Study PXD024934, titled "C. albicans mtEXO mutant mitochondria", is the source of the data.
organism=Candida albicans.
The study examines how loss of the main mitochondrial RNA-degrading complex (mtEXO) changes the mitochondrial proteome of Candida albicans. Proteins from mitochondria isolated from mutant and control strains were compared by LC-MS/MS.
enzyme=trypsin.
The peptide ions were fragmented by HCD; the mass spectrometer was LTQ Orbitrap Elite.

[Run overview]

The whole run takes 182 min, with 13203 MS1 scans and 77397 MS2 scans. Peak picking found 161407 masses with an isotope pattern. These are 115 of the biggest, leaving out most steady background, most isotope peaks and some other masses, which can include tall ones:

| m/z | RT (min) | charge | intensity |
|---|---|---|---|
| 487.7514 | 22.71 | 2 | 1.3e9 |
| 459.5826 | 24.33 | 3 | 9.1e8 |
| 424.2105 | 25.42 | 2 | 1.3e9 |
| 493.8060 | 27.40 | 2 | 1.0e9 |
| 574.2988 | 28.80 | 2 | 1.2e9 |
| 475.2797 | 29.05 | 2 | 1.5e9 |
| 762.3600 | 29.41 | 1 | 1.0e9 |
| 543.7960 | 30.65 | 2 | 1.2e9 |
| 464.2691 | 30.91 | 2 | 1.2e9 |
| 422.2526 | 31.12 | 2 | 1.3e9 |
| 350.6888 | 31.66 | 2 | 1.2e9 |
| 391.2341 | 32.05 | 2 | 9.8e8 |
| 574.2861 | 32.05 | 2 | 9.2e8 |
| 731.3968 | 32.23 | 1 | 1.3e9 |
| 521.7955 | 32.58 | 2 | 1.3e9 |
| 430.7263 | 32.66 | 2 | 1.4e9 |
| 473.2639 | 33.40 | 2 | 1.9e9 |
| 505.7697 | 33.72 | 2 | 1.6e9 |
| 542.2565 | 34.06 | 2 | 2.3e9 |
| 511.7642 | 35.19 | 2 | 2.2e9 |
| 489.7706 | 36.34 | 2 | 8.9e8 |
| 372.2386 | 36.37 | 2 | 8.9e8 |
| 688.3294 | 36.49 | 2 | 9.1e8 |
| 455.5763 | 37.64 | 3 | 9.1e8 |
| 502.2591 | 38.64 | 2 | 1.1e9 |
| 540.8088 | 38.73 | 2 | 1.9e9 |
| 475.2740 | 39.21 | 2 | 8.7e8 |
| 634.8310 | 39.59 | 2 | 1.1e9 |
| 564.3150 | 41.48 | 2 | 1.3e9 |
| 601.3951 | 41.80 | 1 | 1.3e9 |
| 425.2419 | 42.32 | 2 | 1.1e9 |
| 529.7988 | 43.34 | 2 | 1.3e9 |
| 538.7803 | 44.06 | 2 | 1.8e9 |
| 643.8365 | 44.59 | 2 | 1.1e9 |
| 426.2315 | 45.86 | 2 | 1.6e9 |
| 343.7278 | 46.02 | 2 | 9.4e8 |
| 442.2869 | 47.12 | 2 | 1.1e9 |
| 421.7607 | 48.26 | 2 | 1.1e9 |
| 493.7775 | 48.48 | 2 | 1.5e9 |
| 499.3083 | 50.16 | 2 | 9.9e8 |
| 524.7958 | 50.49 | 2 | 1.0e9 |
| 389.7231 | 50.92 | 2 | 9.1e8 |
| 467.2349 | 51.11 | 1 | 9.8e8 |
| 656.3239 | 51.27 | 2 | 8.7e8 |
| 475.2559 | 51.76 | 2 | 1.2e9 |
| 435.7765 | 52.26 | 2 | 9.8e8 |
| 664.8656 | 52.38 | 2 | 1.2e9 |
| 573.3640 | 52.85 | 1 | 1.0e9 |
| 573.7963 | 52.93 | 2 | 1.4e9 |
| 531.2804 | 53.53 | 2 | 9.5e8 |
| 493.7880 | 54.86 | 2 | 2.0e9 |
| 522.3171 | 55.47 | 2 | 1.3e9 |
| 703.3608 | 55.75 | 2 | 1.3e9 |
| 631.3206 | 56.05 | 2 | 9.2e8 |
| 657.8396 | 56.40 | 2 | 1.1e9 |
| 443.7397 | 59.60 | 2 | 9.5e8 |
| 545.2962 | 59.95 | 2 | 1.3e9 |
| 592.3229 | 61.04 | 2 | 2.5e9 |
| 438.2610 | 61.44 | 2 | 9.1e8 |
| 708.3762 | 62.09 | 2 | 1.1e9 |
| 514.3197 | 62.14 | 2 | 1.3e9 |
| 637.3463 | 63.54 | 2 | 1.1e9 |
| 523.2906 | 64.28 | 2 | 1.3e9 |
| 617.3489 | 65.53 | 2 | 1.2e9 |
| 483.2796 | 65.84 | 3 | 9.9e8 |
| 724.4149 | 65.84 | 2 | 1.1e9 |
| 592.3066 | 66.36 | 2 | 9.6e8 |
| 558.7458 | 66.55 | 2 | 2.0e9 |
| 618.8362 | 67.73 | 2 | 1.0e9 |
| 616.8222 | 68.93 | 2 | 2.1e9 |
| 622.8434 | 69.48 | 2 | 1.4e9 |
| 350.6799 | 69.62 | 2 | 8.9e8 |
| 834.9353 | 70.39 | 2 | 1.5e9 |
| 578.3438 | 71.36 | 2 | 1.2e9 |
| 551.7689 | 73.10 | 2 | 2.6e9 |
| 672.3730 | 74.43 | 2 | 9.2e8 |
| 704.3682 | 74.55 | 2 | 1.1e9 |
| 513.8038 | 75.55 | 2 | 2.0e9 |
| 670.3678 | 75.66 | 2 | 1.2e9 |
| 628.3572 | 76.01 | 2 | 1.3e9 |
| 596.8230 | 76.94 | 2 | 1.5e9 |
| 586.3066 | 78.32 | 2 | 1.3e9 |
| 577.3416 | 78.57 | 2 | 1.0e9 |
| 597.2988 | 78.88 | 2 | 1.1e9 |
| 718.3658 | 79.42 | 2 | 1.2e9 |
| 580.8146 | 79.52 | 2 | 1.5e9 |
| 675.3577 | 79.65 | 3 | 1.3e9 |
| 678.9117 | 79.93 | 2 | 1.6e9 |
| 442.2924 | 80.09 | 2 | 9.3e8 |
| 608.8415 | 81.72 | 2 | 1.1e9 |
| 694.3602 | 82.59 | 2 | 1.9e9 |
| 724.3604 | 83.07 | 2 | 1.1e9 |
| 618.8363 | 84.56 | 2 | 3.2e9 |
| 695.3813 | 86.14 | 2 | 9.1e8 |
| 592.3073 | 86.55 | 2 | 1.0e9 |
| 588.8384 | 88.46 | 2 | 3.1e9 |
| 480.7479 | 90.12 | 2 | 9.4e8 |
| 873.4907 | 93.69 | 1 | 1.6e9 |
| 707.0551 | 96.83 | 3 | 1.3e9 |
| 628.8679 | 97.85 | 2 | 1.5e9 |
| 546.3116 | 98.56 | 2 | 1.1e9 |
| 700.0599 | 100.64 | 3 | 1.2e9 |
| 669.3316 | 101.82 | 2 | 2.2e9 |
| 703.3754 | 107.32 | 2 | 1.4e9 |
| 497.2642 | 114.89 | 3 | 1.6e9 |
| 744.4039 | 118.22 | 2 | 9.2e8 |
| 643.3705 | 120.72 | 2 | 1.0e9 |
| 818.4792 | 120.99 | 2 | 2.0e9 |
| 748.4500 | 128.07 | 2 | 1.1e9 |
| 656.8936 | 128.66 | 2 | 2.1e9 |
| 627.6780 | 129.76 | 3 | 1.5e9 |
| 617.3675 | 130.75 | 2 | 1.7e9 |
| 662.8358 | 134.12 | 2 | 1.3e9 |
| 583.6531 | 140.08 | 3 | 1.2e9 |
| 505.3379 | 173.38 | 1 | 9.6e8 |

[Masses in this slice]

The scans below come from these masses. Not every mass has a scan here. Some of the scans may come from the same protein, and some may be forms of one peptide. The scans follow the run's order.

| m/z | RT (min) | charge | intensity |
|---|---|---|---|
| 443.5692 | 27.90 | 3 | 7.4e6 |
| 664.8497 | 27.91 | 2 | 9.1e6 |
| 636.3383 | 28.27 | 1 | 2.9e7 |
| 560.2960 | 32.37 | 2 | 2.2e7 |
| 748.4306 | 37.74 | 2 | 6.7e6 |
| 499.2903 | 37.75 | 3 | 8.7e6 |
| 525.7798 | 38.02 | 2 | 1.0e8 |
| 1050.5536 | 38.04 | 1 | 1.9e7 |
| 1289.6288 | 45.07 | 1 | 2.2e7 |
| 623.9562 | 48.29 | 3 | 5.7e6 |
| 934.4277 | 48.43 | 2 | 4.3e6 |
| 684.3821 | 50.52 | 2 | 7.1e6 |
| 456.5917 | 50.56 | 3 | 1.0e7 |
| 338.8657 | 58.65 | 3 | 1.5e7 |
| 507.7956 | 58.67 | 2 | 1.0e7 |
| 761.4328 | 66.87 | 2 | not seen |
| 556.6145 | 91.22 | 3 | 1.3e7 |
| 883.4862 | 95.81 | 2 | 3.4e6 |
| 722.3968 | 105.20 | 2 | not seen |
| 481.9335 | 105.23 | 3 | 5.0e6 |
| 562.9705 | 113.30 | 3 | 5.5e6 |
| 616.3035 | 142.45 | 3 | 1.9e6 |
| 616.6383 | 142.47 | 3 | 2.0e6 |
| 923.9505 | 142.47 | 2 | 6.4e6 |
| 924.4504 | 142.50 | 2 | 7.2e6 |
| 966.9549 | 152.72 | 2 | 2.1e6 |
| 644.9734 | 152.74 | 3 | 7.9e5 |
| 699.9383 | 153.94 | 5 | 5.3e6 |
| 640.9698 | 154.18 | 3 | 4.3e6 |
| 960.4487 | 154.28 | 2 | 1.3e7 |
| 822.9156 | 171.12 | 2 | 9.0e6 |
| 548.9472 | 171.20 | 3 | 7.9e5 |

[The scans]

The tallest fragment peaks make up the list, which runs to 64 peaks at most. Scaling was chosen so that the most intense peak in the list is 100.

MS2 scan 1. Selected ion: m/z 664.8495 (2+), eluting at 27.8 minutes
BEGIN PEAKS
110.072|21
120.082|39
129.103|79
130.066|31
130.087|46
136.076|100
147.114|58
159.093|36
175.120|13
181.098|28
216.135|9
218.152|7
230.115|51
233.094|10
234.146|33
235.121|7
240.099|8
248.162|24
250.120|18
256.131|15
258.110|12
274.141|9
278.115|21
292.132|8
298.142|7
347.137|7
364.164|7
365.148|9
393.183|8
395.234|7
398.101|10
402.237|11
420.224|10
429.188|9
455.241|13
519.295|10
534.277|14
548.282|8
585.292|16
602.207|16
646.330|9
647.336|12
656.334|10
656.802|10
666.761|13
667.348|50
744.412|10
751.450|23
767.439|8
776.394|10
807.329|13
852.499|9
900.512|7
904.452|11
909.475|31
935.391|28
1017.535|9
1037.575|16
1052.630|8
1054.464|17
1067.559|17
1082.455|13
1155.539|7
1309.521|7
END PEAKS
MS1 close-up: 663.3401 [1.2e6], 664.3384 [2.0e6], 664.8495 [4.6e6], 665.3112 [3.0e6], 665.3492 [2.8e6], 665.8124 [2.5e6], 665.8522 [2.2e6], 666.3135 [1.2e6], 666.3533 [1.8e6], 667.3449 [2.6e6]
Fragment assignments: 147.114: y1+ +K | 234.146: y2+ +S | 420.224: y3+ +W | 534.277: y4+ +N | 744.412: y6+ +PI | 900.512: y7+ +R | 1037.575: y8+ +H | 519.295: y8++ | 292.132: b2+ +YQ | 429.188: b3+ +H | 585.292: b4+ +R | 909.475: b7+ +PIN | 455.241: b7++ | 548.282: b8++ +W | 129.103: y1-H2O+ | 130.087: y1-NH3+ | 216.135: y2-H2O+ | 656.334: parent-NH3++ | 110.072: Imm-H | 136.076: Imm-Y | 159.093: Imm-W
Interpretation: YQHRPINWSK
Reliability: firm, 99%
Probable co-eluting peptide: NYERDEQFTK [z=2] - 248.162: y2+ | 278.115: b2+ | 395.234: y3+ | 807.329: b6+ | 935.391: b7+ | 1082.455: b8+

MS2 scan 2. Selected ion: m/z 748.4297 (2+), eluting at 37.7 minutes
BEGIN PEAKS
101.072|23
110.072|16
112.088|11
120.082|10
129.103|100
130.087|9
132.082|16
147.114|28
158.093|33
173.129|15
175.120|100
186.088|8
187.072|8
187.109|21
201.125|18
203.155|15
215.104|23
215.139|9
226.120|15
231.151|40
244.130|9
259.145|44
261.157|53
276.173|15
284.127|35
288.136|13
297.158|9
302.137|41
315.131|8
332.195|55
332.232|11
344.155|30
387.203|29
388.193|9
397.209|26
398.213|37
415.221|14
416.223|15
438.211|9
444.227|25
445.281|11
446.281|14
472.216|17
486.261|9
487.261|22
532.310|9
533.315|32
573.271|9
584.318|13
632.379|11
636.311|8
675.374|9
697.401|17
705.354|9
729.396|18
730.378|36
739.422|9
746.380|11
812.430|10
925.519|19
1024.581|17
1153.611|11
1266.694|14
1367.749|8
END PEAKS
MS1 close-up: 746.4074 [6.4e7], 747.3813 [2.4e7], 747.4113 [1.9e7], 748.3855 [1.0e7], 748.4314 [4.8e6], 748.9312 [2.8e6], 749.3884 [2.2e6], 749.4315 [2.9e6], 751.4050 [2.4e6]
Fragment assignments: 147.114: y1+ +K | 332.232: y3+ +GK | 584.318: y5+ +HD | 697.401: y6+ +I | 812.430: y7+ +D | 925.519: y8+ +L | 1024.581: y9+ +V | 1153.611: y10+ +E | 1266.694: y11+ +L | 1367.749: y12+ +T | 675.374: b12++ | 129.103: y1-H2O+ | 130.087: y1-NH3+ | 739.422: parent-H2O++ | 110.072: Imm-H
Interpretation: KTLEVLDIHDGKK
Reliability: good, 90%

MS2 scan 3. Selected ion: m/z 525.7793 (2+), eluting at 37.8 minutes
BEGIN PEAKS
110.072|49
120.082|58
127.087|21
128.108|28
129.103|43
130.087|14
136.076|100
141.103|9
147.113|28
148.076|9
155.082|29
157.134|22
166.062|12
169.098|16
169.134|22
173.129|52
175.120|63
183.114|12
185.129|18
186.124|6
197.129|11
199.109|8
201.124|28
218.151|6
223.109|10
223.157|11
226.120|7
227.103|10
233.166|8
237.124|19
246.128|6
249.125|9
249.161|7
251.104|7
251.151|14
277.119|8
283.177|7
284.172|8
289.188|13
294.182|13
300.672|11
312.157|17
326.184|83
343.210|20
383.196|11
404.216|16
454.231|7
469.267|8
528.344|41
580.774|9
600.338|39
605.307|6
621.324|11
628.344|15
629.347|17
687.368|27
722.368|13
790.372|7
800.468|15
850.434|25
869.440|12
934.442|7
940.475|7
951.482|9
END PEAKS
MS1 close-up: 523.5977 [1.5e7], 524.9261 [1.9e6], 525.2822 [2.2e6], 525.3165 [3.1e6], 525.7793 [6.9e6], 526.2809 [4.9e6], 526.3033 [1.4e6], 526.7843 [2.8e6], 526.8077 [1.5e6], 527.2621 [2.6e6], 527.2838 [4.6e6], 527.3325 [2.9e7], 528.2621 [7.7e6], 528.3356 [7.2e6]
Fragment assignments: 147.113: y1+ +K | 218.151: y2+ +A | 289.188: y3+ +A | 404.216: y4+ +D | 600.338: y6+ +PV | 300.672: y6++ | 687.368: y7+ +S | 850.434: y8+ +Y | 951.482: y9+ +T | 201.124: b2+ +VT | 129.103: y1-H2O+ | 130.087: y1-NH3+ | 183.114: b2-H2O+ | 173.129: a2+ | 312.157: int PVD | 383.196: int PVDA | 454.231: int PVDAA | 136.076: Imm-Y
Interpretation: VTYSPVDAAK
Reliability: firm, 99%

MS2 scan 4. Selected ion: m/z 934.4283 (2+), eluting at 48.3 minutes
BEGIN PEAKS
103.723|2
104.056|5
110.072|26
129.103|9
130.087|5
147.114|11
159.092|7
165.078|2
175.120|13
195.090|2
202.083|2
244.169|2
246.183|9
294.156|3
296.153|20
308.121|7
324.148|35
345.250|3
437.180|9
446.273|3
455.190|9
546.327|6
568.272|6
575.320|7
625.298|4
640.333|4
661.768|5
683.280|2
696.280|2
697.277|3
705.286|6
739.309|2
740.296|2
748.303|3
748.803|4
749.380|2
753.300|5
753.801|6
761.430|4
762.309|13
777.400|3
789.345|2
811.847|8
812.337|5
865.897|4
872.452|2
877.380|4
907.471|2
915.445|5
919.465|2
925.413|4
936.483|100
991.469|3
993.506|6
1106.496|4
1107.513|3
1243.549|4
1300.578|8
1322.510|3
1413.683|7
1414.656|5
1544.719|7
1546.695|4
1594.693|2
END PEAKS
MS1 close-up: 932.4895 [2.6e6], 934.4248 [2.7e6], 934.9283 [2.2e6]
Fragment assignments: 147.114: y1+ +K | 246.183: y2+ +V | 345.250: y3+ +V | 546.327: y5+ +SN | 991.469: y9+ | 1106.496: y10+ +D | 1243.549: y11+ +H | 1300.578: y12+ +G | 1413.683: y13+ +L | 1544.719: y14+ +M | 865.897: y15++ +W | 324.148: b2+ +HW | 455.190: b3+ +M | 568.272: b4+ +L | 625.298: b5+ +G | 877.380: b7+ +HD | 1322.510: b11+ | 661.768: b11++ | 705.286: b12++ +S | 762.309: b13++ +N | 811.847: b14++ +V | 129.103: y1-H2O+ | 130.087: y1-NH3+ | 437.180: b3-H2O+ | 696.280: b12-H2O++ | 753.300: b13-H2O++ | 753.801: b13-NH3++ | 296.153: a2+ | 925.413: parent-H2O++ | 195.090: int GH | 202.083: int NS | 104.056: Imm-M | 110.072: Imm-H | 159.092: Imm-W
Interpretation: HWMLGHDENSDSNVVK
Reliability: firm, 99%

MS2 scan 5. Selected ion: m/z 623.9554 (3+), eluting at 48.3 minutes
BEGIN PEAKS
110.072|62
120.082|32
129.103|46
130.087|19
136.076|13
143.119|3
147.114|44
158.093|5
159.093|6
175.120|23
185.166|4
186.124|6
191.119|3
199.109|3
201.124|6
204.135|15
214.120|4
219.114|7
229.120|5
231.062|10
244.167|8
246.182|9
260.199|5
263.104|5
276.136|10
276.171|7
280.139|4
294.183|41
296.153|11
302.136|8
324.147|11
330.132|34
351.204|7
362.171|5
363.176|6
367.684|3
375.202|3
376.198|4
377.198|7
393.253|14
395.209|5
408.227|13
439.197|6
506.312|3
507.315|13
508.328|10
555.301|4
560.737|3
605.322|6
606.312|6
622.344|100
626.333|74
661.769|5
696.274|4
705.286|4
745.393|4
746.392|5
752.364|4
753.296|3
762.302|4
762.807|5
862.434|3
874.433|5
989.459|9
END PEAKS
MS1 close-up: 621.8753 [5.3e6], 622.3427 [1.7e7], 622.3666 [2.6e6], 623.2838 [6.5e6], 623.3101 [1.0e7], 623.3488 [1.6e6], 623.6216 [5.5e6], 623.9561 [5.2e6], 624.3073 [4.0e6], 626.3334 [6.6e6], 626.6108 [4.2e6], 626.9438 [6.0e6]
Fragment assignments: 147.114: y1+ +K | 246.182: y2+ +V | 862.434: y8+ | 324.147: b2+ +HW | 439.197: b7++ | 560.737: b9++ +EN | 661.769: b11++ +SD | 705.286: b12++ +S | 762.302: b13++ +N | 129.103: y1-H2O+ | 130.087: y1-NH3+ | 696.274: b12-H2O++ | 753.296: b13-H2O++ | 296.153: a2+ | 110.072: Imm-H | 159.093: Imm-W | 762.807: b13++ M+1
Interpretation: HWMLGHDENSDSNVVK at M+2
Reliability: firm, 99%

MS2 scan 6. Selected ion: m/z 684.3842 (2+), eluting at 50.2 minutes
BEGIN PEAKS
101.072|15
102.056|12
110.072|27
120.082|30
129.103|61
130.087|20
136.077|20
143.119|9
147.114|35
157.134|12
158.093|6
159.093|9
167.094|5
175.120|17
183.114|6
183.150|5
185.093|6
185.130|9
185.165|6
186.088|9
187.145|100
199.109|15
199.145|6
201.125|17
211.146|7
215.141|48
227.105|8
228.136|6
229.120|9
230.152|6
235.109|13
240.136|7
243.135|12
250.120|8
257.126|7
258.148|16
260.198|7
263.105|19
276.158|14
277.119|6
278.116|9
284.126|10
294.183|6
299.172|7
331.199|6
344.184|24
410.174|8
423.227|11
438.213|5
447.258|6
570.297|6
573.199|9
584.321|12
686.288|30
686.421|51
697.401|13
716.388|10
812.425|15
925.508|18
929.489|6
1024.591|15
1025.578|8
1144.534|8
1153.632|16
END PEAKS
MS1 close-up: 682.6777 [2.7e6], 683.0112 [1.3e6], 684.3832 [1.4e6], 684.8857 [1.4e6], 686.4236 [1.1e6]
Relative to scan 2, this peptide measures about 128.09 Da lighter. Shared peaks include that scan's y1+, y5+, y6+, y7+, y8+, y9+ and y10+.
Fragment assignments: 147.114: y1+ +K | 447.258: y4+ +DGK | 584.321: y5+ +H | 697.401: y6+ +I | 812.425: y7+ +D | 925.508: y8+ +L | 1024.591: y9+ +V | 1153.632: y10+ +E | 215.141: b2+ +TL | 344.184: b3+ +E | 129.103: y1-H2O+ | 130.087: y1-NH3+ | 187.145: a2+ | 438.213: int HDGK | 102.056: Imm-E | 110.072: Imm-H
Interpretation: TLEVLDIHDGKK
Reliability: firm, 99%

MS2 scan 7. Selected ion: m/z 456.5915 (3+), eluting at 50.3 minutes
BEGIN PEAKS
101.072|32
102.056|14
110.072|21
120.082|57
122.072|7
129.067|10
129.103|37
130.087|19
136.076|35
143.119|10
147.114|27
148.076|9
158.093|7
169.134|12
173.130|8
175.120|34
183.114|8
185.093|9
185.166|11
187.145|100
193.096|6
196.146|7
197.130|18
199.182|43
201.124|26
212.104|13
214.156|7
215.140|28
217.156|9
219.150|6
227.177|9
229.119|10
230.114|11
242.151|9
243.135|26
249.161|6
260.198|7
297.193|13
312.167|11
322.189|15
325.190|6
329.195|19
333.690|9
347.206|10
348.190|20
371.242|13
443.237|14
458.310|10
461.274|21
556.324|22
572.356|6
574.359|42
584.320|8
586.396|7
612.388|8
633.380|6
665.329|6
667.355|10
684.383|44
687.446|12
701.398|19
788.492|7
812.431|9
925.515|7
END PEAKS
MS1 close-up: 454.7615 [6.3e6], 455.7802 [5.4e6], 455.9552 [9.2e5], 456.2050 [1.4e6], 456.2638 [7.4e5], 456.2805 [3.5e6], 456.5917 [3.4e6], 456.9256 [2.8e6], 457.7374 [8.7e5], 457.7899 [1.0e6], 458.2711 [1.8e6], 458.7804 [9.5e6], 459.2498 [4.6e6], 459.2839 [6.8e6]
Same neutral mass as scan 6, in a different charge state and at about the same time. The peaks in common include scan 6's b2+, y1+, y5+, y7+ and y8+.
Fragment assignments: 147.114: y1+ +K | 584.320: y5+ | 812.431: y7+ +DI | 925.515: y8+ +L | 215.140: b2+ +TL | 129.103: y1-H2O+ | 130.087: y1-NH3+ | 197.130: b2-H2O+ | 187.145: a2+ | 102.056: Imm-E | 110.072: Imm-H
Interpretation: TLEVLDIHDGKK
Reliability: good, 90%
Probable co-eluting peptide: LIQLNPGR [z=2] - 175.120: y1+ | 227.177: b2+ | 329.195: y3+ | 443.237: y4+ | 556.324: y5+ | 684.383: y6+

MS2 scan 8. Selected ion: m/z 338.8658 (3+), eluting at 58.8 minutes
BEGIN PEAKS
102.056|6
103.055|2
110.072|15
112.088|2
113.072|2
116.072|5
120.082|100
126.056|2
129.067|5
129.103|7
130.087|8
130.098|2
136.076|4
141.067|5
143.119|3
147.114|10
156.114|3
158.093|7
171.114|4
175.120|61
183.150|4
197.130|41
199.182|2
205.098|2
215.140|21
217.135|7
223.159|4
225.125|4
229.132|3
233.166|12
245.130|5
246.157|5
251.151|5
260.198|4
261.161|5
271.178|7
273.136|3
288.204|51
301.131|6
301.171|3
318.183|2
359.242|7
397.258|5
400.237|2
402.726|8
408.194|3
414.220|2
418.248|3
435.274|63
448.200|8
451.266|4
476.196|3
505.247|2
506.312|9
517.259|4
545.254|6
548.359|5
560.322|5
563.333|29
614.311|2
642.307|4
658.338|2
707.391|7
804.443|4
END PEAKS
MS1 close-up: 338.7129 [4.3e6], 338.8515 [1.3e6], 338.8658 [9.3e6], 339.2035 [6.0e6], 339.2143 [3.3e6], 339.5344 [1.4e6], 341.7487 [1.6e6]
Fragment assignments: 147.114: y1+ +K | 260.198: y2+ +I | 397.258: y3+ +H | 560.322: y4+ +Y | 707.391: y5+ +F | 804.443: y6+ +P | 402.726: y6++ | 301.171: y7+++ +P | 129.103: y1-H2O+ | 130.087: y1-NH3+ | 183.150: a2+ | 408.194: int PFY | 448.200: int FYH | 505.247: int PPFY | 545.254: int PFYH | 642.307: int PPFYH | 658.338: int PFYHI | 110.072: Imm-H | 120.082: Imm-F | 136.076: Imm-Y
Interpretation: IPPFYHIK
Reliability: firm, 99%

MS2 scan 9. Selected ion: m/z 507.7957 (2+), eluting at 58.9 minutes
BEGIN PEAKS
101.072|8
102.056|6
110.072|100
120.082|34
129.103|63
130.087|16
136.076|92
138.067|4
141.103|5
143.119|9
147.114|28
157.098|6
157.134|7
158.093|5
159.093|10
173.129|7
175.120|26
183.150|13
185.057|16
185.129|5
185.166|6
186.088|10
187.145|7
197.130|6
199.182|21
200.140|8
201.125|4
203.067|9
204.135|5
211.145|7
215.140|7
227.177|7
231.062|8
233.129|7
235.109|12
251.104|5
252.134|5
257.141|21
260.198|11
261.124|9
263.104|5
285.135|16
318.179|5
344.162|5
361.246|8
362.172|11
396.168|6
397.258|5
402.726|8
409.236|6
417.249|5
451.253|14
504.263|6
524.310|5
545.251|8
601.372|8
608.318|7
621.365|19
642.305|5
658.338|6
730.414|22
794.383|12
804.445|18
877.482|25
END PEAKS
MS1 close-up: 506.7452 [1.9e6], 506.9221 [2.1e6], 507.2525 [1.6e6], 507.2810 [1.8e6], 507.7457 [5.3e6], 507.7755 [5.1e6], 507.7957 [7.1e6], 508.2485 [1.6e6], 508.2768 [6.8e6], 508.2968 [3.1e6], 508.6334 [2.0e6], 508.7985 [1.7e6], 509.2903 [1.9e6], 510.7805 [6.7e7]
The same neutral mass as scan 8, in a different charge state and at about the same time. Recurring here: scan 8's y1+, y2+, y3+, y6+ and y6++.
Fragment assignments: 147.114: y1+ +K | 260.198: y2+ +I | 397.258: y3+ +H | 804.445: y6+ +PFY | 402.726: y6++ | 451.253: y7++ +P | 211.145: b2+ +IP | 129.103: y1-H2O+ | 130.087: y1-NH3+ | 183.150: a2+ | 545.251: int PFYH | 642.305: int PPFYH | 658.338: int PFYHI | 110.072: Imm-H | 120.082: Imm-F | 136.076: Imm-Y
Interpretation: IPPFYHIK
Reliability: firm, 99%
Probable co-eluting peptide: HFELAIER [z=2] - 175.120: y1+ | 285.135: b2+ | 417.249: y3+ | 601.372: y5+ | 730.414: y6+ | 877.482: y7+

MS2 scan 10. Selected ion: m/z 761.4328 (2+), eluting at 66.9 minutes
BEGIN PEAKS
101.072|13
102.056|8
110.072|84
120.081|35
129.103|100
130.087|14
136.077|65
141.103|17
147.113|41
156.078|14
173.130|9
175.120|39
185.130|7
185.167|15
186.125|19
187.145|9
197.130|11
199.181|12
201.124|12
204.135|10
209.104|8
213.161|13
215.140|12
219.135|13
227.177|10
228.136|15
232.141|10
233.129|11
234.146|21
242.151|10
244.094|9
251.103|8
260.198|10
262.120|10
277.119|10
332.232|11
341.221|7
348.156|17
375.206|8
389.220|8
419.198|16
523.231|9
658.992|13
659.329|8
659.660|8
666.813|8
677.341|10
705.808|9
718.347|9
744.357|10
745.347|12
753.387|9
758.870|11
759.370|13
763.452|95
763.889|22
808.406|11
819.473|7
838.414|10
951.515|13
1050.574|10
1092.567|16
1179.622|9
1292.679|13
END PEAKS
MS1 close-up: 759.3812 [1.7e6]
Fragment assignments: 147.113: y1+ +K | 332.232: y3+ +GK | 951.515: y8+ | 1050.574: y9+ +V | 1179.622: y10+ +E | 129.103: y1-H2O+ | 130.087: y1-NH3+ | 102.056: Imm-E | 136.077: Imm-Y
Interpretation: KTLEVLDIYDGKK
Reliability: good, 90%

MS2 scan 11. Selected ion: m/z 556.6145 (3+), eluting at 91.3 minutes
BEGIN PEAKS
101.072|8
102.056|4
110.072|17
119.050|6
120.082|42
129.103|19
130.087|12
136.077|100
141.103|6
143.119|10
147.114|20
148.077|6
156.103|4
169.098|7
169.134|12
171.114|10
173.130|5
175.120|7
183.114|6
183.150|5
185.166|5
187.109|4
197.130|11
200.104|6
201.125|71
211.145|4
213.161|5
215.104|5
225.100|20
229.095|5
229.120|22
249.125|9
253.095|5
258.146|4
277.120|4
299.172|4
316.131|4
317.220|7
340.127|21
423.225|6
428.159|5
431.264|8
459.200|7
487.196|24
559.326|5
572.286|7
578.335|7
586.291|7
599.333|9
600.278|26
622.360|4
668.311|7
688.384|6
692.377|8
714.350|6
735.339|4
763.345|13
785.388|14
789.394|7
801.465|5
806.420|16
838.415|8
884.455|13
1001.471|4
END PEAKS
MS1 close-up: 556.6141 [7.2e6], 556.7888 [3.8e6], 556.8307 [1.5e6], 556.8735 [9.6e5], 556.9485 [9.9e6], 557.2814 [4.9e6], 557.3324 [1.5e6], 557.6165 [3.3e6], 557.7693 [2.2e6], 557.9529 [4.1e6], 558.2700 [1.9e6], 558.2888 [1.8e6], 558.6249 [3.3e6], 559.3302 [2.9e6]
Fragment assignments: 147.114: y1+ +K | 317.220: y3+ +GI | 431.264: y4+ +N | 578.335: y5+ +F | 692.377: y6+ +N | 806.420: y7+ +N | 225.100: b2+ +SH | 340.127: b3+ +D | 487.196: b4+ +F | 600.278: b5+ +L | 763.345: b6+ +Y | 129.103: y1-H2O+ | 130.087: y1-NH3+ | 789.394: y7-NH3+ | 459.200: a4+ | 572.286: a5+ | 143.119: int GI-CO | 171.114: int GI | 229.095: int NN | 253.095: int HD | 110.072: Imm-H | 120.082: Imm-F | 136.077: Imm-Y
Interpretation: SHDFLYVNNFNGIK
Reliability: firm, 99%
Probable co-eluting peptide: DIVAQYFEK [z=2] - 229.120: b2+ | 423.225: y3+ | 586.291: y4+ | 714.350: y5+ | 785.388: y6+ | 884.455: y7+

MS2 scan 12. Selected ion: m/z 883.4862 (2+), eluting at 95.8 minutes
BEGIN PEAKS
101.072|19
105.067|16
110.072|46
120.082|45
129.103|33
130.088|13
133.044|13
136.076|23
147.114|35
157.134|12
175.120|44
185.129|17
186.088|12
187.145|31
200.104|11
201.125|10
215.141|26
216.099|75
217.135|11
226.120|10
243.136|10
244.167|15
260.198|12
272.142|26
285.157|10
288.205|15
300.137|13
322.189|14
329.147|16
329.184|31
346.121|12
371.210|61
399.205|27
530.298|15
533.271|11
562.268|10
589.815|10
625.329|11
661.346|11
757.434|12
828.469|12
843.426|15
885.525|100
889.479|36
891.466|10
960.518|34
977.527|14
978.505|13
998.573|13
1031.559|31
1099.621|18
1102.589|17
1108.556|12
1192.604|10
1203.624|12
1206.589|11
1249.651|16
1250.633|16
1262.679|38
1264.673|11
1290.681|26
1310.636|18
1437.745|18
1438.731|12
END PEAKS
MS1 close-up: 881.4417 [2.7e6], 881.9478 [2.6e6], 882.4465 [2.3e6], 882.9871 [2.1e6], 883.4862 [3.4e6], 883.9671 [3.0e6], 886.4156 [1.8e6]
Fragment assignments: 147.114: y1+ +K | 260.198: y2+ +L | 185.129: b2+ +IA | 322.189: b3+ +H | 533.271: b9++ | 589.815: b10++ +L | 1249.651: b11+ +A | 625.329: b11++ | 129.103: y1-H2O+ | 130.088: y1-NH3+ | 157.134: a2+ | 101.072: Imm-Q | 110.072: Imm-H | 120.082: Imm-F
Interpretation: IAHSMHFIQLAANALK at M+1
Reliability: tentative, 50%
Competing matches: other (tentative, 50%)

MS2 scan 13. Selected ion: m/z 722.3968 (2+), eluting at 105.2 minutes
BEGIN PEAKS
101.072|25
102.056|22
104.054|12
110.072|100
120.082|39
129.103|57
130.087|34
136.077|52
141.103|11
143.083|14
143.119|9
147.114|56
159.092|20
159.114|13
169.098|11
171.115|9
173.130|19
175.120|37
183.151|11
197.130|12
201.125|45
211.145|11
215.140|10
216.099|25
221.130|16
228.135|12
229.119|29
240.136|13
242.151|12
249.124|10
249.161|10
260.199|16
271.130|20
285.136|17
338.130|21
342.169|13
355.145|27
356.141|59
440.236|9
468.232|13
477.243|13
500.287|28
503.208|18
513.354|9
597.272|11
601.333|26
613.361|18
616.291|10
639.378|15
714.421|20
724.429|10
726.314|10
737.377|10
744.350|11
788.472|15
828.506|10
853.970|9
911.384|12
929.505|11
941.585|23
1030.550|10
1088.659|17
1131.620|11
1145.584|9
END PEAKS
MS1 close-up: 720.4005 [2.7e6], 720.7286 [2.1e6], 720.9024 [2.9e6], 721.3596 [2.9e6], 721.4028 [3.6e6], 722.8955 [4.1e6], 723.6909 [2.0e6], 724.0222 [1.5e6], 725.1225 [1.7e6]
Fragment assignments: 147.114: y1+ +K | 260.199: y2+ +L | 828.506: y8+ | 941.585: y9+ +I | 1088.659: y10+ +F | 613.361: y11++ +H | 356.141: b3+ +SMH | 503.208: b4+ +F | 616.291: b5+ +I | 744.350: b6+ +Q | 129.103: y1-H2O+ | 130.087: y1-NH3+ | 338.130: b3-H2O+ | 101.072: Imm-Q | 104.054: Imm-M | 110.072: Imm-H | 120.082: Imm-F
Interpretation: SMHFIQLAANALK
Reliability: firm, 99%

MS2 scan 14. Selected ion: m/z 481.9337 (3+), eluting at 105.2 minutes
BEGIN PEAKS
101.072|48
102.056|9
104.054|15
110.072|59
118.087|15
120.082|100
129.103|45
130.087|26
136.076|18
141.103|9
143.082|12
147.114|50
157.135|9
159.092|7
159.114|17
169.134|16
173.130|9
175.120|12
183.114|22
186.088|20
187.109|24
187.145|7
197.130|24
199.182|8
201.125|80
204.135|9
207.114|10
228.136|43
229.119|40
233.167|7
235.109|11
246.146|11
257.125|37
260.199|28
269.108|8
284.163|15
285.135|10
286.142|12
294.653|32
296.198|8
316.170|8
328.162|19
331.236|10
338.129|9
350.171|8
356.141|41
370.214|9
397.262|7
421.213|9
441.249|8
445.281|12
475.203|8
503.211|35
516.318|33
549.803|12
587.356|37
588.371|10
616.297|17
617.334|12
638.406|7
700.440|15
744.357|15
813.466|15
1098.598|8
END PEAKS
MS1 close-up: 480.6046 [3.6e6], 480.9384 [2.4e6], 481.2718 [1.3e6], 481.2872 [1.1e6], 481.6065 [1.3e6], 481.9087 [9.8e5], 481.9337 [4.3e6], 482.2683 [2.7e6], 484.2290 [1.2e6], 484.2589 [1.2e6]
Same neutral mass as scan 13, at another charge and at about the same time. Shared peaks include that scan's b3+, b4+, b5+, b6+, y1+ and y2+.
Fragment assignments: 147.114: y1+ +K | 260.199: y2+ +L | 331.236: y3+ +A | 445.281: y4+ +N | 516.318: y5+ +A | 587.356: y6+ +A | 700.440: y7+ +L | 356.141: b3+ +SMH | 503.211: b4+ +F | 616.297: b5+ +I | 744.357: b6+ +Q | 129.103: y1-H2O+ | 130.087: y1-NH3+ | 338.129: b3-H2O+ | 257.125: int AAN | 328.162: int AANA | 101.072: Imm-Q | 104.054: Imm-M | 110.072: Imm-H | 120.082: Imm-F
Interpretation: SMHFIQLAANALK
Reliability: firm, 99%

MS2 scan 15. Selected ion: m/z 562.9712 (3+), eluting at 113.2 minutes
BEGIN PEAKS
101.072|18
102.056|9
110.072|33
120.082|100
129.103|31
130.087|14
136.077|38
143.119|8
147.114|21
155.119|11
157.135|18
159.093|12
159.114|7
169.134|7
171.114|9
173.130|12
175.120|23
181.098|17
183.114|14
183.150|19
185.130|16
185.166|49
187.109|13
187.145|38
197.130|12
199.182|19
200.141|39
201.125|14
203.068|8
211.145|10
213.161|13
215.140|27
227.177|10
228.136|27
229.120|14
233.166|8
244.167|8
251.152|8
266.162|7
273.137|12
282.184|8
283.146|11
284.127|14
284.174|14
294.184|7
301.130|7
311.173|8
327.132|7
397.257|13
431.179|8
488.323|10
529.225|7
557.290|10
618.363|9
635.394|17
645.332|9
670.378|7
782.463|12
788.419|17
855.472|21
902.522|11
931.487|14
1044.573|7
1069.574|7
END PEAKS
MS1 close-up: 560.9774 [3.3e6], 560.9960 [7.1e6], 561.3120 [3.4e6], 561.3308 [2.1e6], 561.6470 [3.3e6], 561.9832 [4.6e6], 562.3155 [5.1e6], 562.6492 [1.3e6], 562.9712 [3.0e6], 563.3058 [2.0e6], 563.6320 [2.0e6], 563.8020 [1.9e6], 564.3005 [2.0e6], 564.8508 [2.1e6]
Fragment assignments: 147.114: y1+ +K | 284.174: y2+ +H | 397.257: y3+ +I | 557.290: y4+ +C(cam) | 670.378: y5+ +L | 931.487: y7+ +NF | 1044.573: y8+ +I | 213.161: b2+ +VI | 129.103: y1-H2O+ | 130.087: y1-NH3+ | 266.162: y2-H2O+ | 185.166: a2+ | 431.179: int DSVE | 102.056: Imm-E | 110.072: Imm-H | 120.082: Imm-F
Interpretation: VIDSVEINFLC(cam)IHK
Reliability: firm, 99%

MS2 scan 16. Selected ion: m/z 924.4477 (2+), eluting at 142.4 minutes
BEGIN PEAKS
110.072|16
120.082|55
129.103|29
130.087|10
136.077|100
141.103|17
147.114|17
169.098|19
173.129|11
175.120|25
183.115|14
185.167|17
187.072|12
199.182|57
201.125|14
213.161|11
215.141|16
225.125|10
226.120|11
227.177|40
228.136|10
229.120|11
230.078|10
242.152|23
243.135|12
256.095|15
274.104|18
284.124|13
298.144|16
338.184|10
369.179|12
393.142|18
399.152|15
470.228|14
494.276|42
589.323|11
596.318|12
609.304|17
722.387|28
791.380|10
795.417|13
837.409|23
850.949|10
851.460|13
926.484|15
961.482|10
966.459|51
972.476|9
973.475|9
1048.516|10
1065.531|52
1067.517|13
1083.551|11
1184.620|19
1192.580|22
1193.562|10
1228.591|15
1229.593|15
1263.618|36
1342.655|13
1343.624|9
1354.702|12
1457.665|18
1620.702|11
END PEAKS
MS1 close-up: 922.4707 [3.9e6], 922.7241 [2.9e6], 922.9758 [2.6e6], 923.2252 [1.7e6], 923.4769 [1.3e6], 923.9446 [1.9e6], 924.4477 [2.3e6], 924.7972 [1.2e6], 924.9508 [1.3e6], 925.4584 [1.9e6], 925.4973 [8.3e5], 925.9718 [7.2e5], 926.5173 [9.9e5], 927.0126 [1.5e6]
Fragment assignments: 175.120: y1+ +R | 494.276: y4+ +ATF | 609.304: y5+ +D | 722.387: y6+ +I | 837.409: y7+ +D | 966.459: y8+ +E | 1065.531: y9+ +V | 1228.591: y10+ +Y | 1457.665: y12+ +DN | 227.177: b2+ +LL | 199.182: a2+ | 187.072: int DA | 201.125: int VE-CO | 229.120: int VE | 230.078: int DN | 393.142: int YDN | 120.082: Imm-F | 136.077: Imm-Y | 1229.593: y10+ M+1
Interpretation: LLYDNYVEDIDATFR at M+1
Reliability: firm, 98%

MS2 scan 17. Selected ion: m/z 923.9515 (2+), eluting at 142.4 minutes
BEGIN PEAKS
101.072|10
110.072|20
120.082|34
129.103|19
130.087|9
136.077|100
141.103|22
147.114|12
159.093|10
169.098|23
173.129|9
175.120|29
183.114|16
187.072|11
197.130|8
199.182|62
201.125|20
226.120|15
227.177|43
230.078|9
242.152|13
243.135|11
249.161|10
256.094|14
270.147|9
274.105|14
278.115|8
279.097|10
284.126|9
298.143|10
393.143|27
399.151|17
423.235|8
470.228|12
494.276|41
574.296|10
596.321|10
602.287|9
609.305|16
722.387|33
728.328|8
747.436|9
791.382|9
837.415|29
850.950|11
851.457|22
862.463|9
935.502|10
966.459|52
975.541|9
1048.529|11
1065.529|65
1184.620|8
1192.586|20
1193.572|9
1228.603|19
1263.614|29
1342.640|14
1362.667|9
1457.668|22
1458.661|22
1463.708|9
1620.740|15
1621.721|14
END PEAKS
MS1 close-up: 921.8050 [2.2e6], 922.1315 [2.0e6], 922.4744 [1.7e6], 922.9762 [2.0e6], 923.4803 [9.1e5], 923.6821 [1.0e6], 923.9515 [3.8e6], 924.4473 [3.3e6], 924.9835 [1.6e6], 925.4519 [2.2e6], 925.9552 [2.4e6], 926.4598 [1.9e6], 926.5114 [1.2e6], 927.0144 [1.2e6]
Fragment assignments: 175.120: y1+ +R | 423.235: y3+ +TF | 494.276: y4+ +A | 609.305: y5+ +D | 722.387: y6+ +I | 837.415: y7+ +D | 966.459: y8+ +E | 1065.529: y9+ +V | 1228.603: y10+ +Y | 1342.640: y11+ +N | 1457.668: y12+ +D | 1620.740: y13+ +Y | 227.177: b2+ +LL | 602.287: b5-NH3+ | 199.182: a2+ | 187.072: int DA | 230.078: int DN | 278.115: int NY | 393.143: int YDN | 120.082: Imm-F | 136.077: Imm-Y | 1458.661: y12+ M+1
Interpretation: LLYDNYVEDIDATFR
Reliability: firm, 99%

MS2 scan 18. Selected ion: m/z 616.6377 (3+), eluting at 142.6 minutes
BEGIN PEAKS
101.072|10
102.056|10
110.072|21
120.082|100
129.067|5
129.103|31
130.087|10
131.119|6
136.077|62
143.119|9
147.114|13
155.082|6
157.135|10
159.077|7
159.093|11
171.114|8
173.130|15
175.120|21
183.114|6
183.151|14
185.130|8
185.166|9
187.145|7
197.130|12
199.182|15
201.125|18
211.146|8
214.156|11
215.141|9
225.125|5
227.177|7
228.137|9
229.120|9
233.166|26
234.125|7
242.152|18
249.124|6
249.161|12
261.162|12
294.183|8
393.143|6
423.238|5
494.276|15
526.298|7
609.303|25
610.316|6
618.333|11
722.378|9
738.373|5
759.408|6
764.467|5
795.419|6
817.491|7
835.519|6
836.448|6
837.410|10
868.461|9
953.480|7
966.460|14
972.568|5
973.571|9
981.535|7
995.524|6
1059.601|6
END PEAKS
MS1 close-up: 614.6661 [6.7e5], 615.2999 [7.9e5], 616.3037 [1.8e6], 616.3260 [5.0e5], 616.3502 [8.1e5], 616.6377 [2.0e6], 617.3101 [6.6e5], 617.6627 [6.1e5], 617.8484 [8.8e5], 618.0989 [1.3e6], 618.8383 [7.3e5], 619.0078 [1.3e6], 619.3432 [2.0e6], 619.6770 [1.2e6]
Fragment assignments: 175.120: y1+ +R | 423.238: y3+ +TF | 494.276: y4+ +A | 609.303: y5+ +D | 837.410: y7+ +DI | 966.460: y8+ +E | 227.177: b2+ +LL | 199.182: a2+ | 393.143: int YDN | 102.056: Imm-E | 120.082: Imm-F | 136.077: Imm-Y
Interpretation: LLYDNYVEDIDATFR at M+1
Reliability: firm, 98%

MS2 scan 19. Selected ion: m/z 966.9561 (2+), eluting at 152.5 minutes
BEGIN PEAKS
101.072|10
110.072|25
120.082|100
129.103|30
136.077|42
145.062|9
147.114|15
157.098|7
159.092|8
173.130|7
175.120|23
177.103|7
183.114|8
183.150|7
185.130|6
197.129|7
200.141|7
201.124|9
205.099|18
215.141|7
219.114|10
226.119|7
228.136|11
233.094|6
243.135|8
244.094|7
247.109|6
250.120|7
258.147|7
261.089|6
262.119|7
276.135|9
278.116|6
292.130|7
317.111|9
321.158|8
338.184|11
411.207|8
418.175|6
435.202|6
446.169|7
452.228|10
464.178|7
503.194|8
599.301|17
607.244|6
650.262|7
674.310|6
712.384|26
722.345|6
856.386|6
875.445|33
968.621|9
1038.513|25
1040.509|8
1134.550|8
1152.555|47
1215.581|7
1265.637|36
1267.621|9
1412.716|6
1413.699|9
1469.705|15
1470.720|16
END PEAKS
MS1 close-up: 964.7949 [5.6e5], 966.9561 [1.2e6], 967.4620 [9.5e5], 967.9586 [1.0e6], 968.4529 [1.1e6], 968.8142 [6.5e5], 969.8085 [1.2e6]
Fragment assignments: 175.120: y1+ +R | 338.184: y2+ +Y | 452.228: y3+ +N | 599.301: y4+ +F | 712.384: y5+ +L | 875.445: y6+ +Y | 1038.513: y7+ +Y | 1152.555: y8+ +N | 1265.637: y9+ +L | 1412.716: y10+ +F | 205.099: b2+ +FG | 292.130: b3+ +S | 464.178: b5+ +GD | 321.158: y2-NH3+ | 435.202: y3-NH3+ | 856.386: y14-NH3++ | 446.169: b5-H2O+ | 503.194: b6-H2O+ | 650.262: b7-H2O+ | 177.103: a2+ | 145.062: int GS | 200.141: int LN-CO | 228.136: int LN | 250.120: int NY-CO | 262.119: int FN | 278.116: int NY | 317.111: int GSGD | 120.082: Imm-F | 136.077: Imm-Y
Interpretation: FGSGDGFLNYYLFNYR
Reliability: firm, 99%

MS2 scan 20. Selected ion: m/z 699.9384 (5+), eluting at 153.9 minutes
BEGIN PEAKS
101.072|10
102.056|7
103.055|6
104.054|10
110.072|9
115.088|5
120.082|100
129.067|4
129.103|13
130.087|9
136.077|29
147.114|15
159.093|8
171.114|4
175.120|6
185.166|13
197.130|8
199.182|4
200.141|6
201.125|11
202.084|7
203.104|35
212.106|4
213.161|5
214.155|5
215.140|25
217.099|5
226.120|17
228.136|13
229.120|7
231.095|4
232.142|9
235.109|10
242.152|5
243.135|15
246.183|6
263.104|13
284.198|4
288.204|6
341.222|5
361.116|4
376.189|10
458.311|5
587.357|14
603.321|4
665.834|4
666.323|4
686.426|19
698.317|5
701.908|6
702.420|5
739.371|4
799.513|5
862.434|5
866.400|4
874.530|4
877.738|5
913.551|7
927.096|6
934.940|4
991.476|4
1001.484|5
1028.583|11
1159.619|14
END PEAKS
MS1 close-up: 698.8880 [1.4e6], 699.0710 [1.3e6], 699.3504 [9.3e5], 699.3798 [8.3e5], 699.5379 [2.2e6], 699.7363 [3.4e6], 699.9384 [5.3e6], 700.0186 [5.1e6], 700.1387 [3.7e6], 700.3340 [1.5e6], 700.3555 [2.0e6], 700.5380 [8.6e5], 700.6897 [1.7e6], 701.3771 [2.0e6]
Fragment assignments: 147.114: y1+ +K | 246.183: y2+ +V | 862.434: y8+ | 991.476: y9+ +E | 877.738: y22+++ | 263.104: b2+ +FD | 376.189: b3+ +I | 603.321: b5+ +VQ | 129.103: y1-H2O+ | 130.087: y1-NH3+ | 235.109: a2+ | 341.222: int IVQ | 101.072: Imm-Q | 102.056: Imm-E | 104.054: Imm-M | 110.072: Imm-H | 120.082: Imm-F | 159.093: Imm-W
Interpretation: FDIVQLFTEEEFKHWMLGHDENSDSNVVK at M+2
Reliability: good, 90%

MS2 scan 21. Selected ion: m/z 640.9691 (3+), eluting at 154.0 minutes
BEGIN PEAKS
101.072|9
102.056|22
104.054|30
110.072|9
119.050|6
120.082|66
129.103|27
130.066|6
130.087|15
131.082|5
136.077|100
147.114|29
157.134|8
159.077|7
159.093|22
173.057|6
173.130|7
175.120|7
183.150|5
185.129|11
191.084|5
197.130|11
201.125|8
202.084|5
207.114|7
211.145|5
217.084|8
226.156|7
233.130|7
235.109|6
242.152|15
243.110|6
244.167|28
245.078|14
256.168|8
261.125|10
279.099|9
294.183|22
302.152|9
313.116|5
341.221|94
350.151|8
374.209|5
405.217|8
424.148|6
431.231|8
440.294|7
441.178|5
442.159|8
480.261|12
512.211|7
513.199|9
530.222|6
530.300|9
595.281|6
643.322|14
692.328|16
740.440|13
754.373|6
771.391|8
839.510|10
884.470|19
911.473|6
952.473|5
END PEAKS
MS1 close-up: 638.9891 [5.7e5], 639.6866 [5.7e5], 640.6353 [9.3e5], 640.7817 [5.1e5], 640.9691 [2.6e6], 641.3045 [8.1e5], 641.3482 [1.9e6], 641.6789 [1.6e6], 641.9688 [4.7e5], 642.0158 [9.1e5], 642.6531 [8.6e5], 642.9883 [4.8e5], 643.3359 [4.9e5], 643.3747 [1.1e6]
Fragment assignments: 147.114: y1+ +K | 294.183: y2+ +F | 480.261: y3+ +W | 643.322: y4+ +Y | 771.391: y5+ +Q | 884.470: y6+ +L | 243.110: b2+ +QN | 530.222: b5+ +SEA | 129.103: y1-H2O+ | 130.087: y1-NH3+ | 313.116: b3-NH3+ | 441.178: b4-H2O+ | 442.159: b4-NH3+ | 512.211: b5-H2O+ | 513.199: b5-NH3+ | 101.072: a1+ | 202.084: int NS | 207.114: int AY-CO | 217.084: int SE | 235.109: int AY | 242.152: int LQ | 245.078: int DE | 279.099: int YD | 341.221: int VLQ | 350.151: int YW | 405.217: int LQY | 102.056: Imm-E | 120.082: Imm-F | 136.077: Imm-Y | 159.093: Imm-W
Interpretation: QNSEAYDEVLQYWFK at M+1
Reliability: firm, 99%

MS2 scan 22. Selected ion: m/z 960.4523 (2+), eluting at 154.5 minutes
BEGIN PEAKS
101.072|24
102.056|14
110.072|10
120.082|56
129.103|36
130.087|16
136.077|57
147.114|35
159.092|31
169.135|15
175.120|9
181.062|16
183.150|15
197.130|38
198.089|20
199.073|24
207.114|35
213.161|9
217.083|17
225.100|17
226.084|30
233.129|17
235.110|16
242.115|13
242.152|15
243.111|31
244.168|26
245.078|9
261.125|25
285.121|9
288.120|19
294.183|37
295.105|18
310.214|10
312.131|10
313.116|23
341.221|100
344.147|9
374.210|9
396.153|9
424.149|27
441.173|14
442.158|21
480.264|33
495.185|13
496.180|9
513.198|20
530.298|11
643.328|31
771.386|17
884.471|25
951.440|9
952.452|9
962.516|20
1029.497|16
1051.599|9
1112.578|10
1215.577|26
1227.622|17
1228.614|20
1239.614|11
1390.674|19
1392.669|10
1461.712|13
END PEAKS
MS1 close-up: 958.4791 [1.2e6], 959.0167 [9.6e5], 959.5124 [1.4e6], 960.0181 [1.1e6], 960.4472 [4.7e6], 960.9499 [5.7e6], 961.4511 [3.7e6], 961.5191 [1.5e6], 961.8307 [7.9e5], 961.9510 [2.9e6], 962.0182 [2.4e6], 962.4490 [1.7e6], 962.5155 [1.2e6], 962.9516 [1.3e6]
Fragment assignments: 147.114: y1+ +K | 294.183: y2+ +F | 480.264: y3+ +W | 643.328: y4+ +Y | 771.386: y5+ +Q | 884.471: y6+ +L | 1112.578: y8+ +EV | 1227.622: y9+ +D | 1390.674: y10+ +Y | 1461.712: y11+ +A | 243.111: b2+ +QN | 129.103: y1-H2O+ | 130.087: y1-NH3+ | 225.100: b2-H2O+ | 226.084: b2-NH3+ | 312.131: b3-H2O+ | 313.116: b3-NH3+ | 441.173: b4-H2O+ | 442.158: b4-NH3+ | 513.198: b5-NH3+ | 101.072: a1+ | 951.440: parent-H2O++ | 199.073: int SE-H2O | 207.114: int AY-CO | 213.161: int VL | 217.083: int SE | 235.110: int AY | 242.152: int LQ | 245.078: int DE | 288.120: int SEA | 341.221: int VLQ | 344.147: int DEV | 102.056: Imm-E | 120.082: Imm-F | 136.077: Imm-Y | 159.092: Imm-W
Interpretation: QNSEAYDEVLQYWFK
Reliability: firm, 99%

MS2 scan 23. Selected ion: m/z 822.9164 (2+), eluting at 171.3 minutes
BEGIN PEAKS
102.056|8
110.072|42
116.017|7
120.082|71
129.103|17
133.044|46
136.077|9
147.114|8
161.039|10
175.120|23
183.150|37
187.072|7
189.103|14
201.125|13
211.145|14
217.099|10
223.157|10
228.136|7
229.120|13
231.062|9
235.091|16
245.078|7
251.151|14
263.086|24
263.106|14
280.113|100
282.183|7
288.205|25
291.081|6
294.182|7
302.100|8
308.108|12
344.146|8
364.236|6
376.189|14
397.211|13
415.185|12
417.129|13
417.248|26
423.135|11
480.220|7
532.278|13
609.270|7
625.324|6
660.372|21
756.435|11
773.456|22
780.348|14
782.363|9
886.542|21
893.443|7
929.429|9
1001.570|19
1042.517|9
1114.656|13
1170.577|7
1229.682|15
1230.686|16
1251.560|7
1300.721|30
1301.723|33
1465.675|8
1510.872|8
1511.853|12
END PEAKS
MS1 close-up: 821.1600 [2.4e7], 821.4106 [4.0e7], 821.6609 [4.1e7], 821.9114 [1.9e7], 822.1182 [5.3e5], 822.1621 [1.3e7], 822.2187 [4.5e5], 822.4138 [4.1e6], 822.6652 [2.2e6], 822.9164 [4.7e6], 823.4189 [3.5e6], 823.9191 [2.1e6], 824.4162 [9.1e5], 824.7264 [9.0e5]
Fragment assignments: 147.114: y1+ +K | 294.182: y2+ +F | 782.363: y6+ | 929.429: y7+ +F | 1042.517: y8+ +L | 1170.577: y9+ +Q | 263.106: b2+ +FD | 376.189: b3+ +I | 129.103: y1-H2O+ | 102.056: Imm-E | 120.082: Imm-F
Interpretation: FDIVQLFTEEEFK
Reliability: good, 90%

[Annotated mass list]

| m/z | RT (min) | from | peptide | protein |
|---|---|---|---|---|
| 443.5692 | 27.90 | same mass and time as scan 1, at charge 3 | YQHRPINWSK | NMT1 |
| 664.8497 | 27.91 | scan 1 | YQHRPINWSK | NMT1 |
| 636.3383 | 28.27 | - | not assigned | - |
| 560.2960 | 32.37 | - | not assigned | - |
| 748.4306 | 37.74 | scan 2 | KTLEVLDIHDGKK | a variant or close relative of PPR4 |
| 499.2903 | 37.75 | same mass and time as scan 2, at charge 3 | KTLEVLDIHDGKK | a variant or close relative of PPR4 |
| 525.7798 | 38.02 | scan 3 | VTYSPVDAAK | PPR4 |
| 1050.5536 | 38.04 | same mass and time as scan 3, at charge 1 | VTYSPVDAAK | PPR4 |
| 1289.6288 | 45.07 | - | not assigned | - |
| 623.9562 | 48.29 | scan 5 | HWMLGHDENSDSNVVK at M+2 | NMT1 |
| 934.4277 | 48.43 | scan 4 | HWMLGHDENSDSNVVK | NMT1 |
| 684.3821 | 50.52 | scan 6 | TLEVLDIHDGKK | a variant or close relative of PPR4 |
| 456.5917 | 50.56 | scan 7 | TLEVLDIHDGKK | a variant or close relative of PPR4 |
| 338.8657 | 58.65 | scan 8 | IPPFYHIK | PPR4 |
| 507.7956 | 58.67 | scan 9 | IPPFYHIK | PPR4 |
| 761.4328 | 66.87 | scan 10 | KTLEVLDIYDGKK | PPR4 |
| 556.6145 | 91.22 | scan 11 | SHDFLYVNNFNGIK | PPR4 |
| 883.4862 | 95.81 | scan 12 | IAHSMHFIQLAANALK at M+1 (uncertain) | PPR4, if the peptide is right |
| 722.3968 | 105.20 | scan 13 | SMHFIQLAANALK | PPR4 |
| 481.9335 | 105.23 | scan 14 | SMHFIQLAANALK | PPR4 |
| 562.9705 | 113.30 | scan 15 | VIDSVEINFLC(cam)IHK | NMT1 |
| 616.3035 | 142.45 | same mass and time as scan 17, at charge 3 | LLYDNYVEDIDATFR | NMT1 |
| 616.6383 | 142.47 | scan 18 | LLYDNYVEDIDATFR at M+1 | NMT1 |
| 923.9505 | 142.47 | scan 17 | LLYDNYVEDIDATFR | NMT1 |
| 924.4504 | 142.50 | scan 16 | LLYDNYVEDIDATFR at M+1 | NMT1 |
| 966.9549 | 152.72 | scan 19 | FGSGDGFLNYYLFNYR | NMT1 |
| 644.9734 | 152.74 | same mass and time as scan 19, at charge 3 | FGSGDGFLNYYLFNYR | NMT1 |
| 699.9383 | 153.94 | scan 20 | FDIVQLFTEEEFKHWMLGHDENSDSNVVK at M+2 | NMT1 |
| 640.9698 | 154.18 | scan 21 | QNSEAYDEVLQYWFK at M+1 | PPR4 |
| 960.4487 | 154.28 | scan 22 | QNSEAYDEVLQYWFK | PPR4 |
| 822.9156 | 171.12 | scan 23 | FDIVQLFTEEEFK | NMT1 |
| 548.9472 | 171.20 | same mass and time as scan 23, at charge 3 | FDIVQLFTEEEFK | NMT1 |

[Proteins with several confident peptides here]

- Scans 1, 4, 5, 15, 16, 17, 18, 19, 20 and 23: 7 peptides of Glycylpeptide N-tetradecanoyltransferase (NMT1, P30418). These scans cover residues 102-116, 168-181, 225-234, 289-317 and 408-423 of its 451 residues.
- Scans 2, 3, 6, 7, 8, 9, 10, 11, 13, 14, 21 and 22: 8 peptides of Mitochondrial 15S rRNA processing factor CCM1 (PPR4, A0A1D8PN34) or of its close relatives. Scan 12 may belong here too.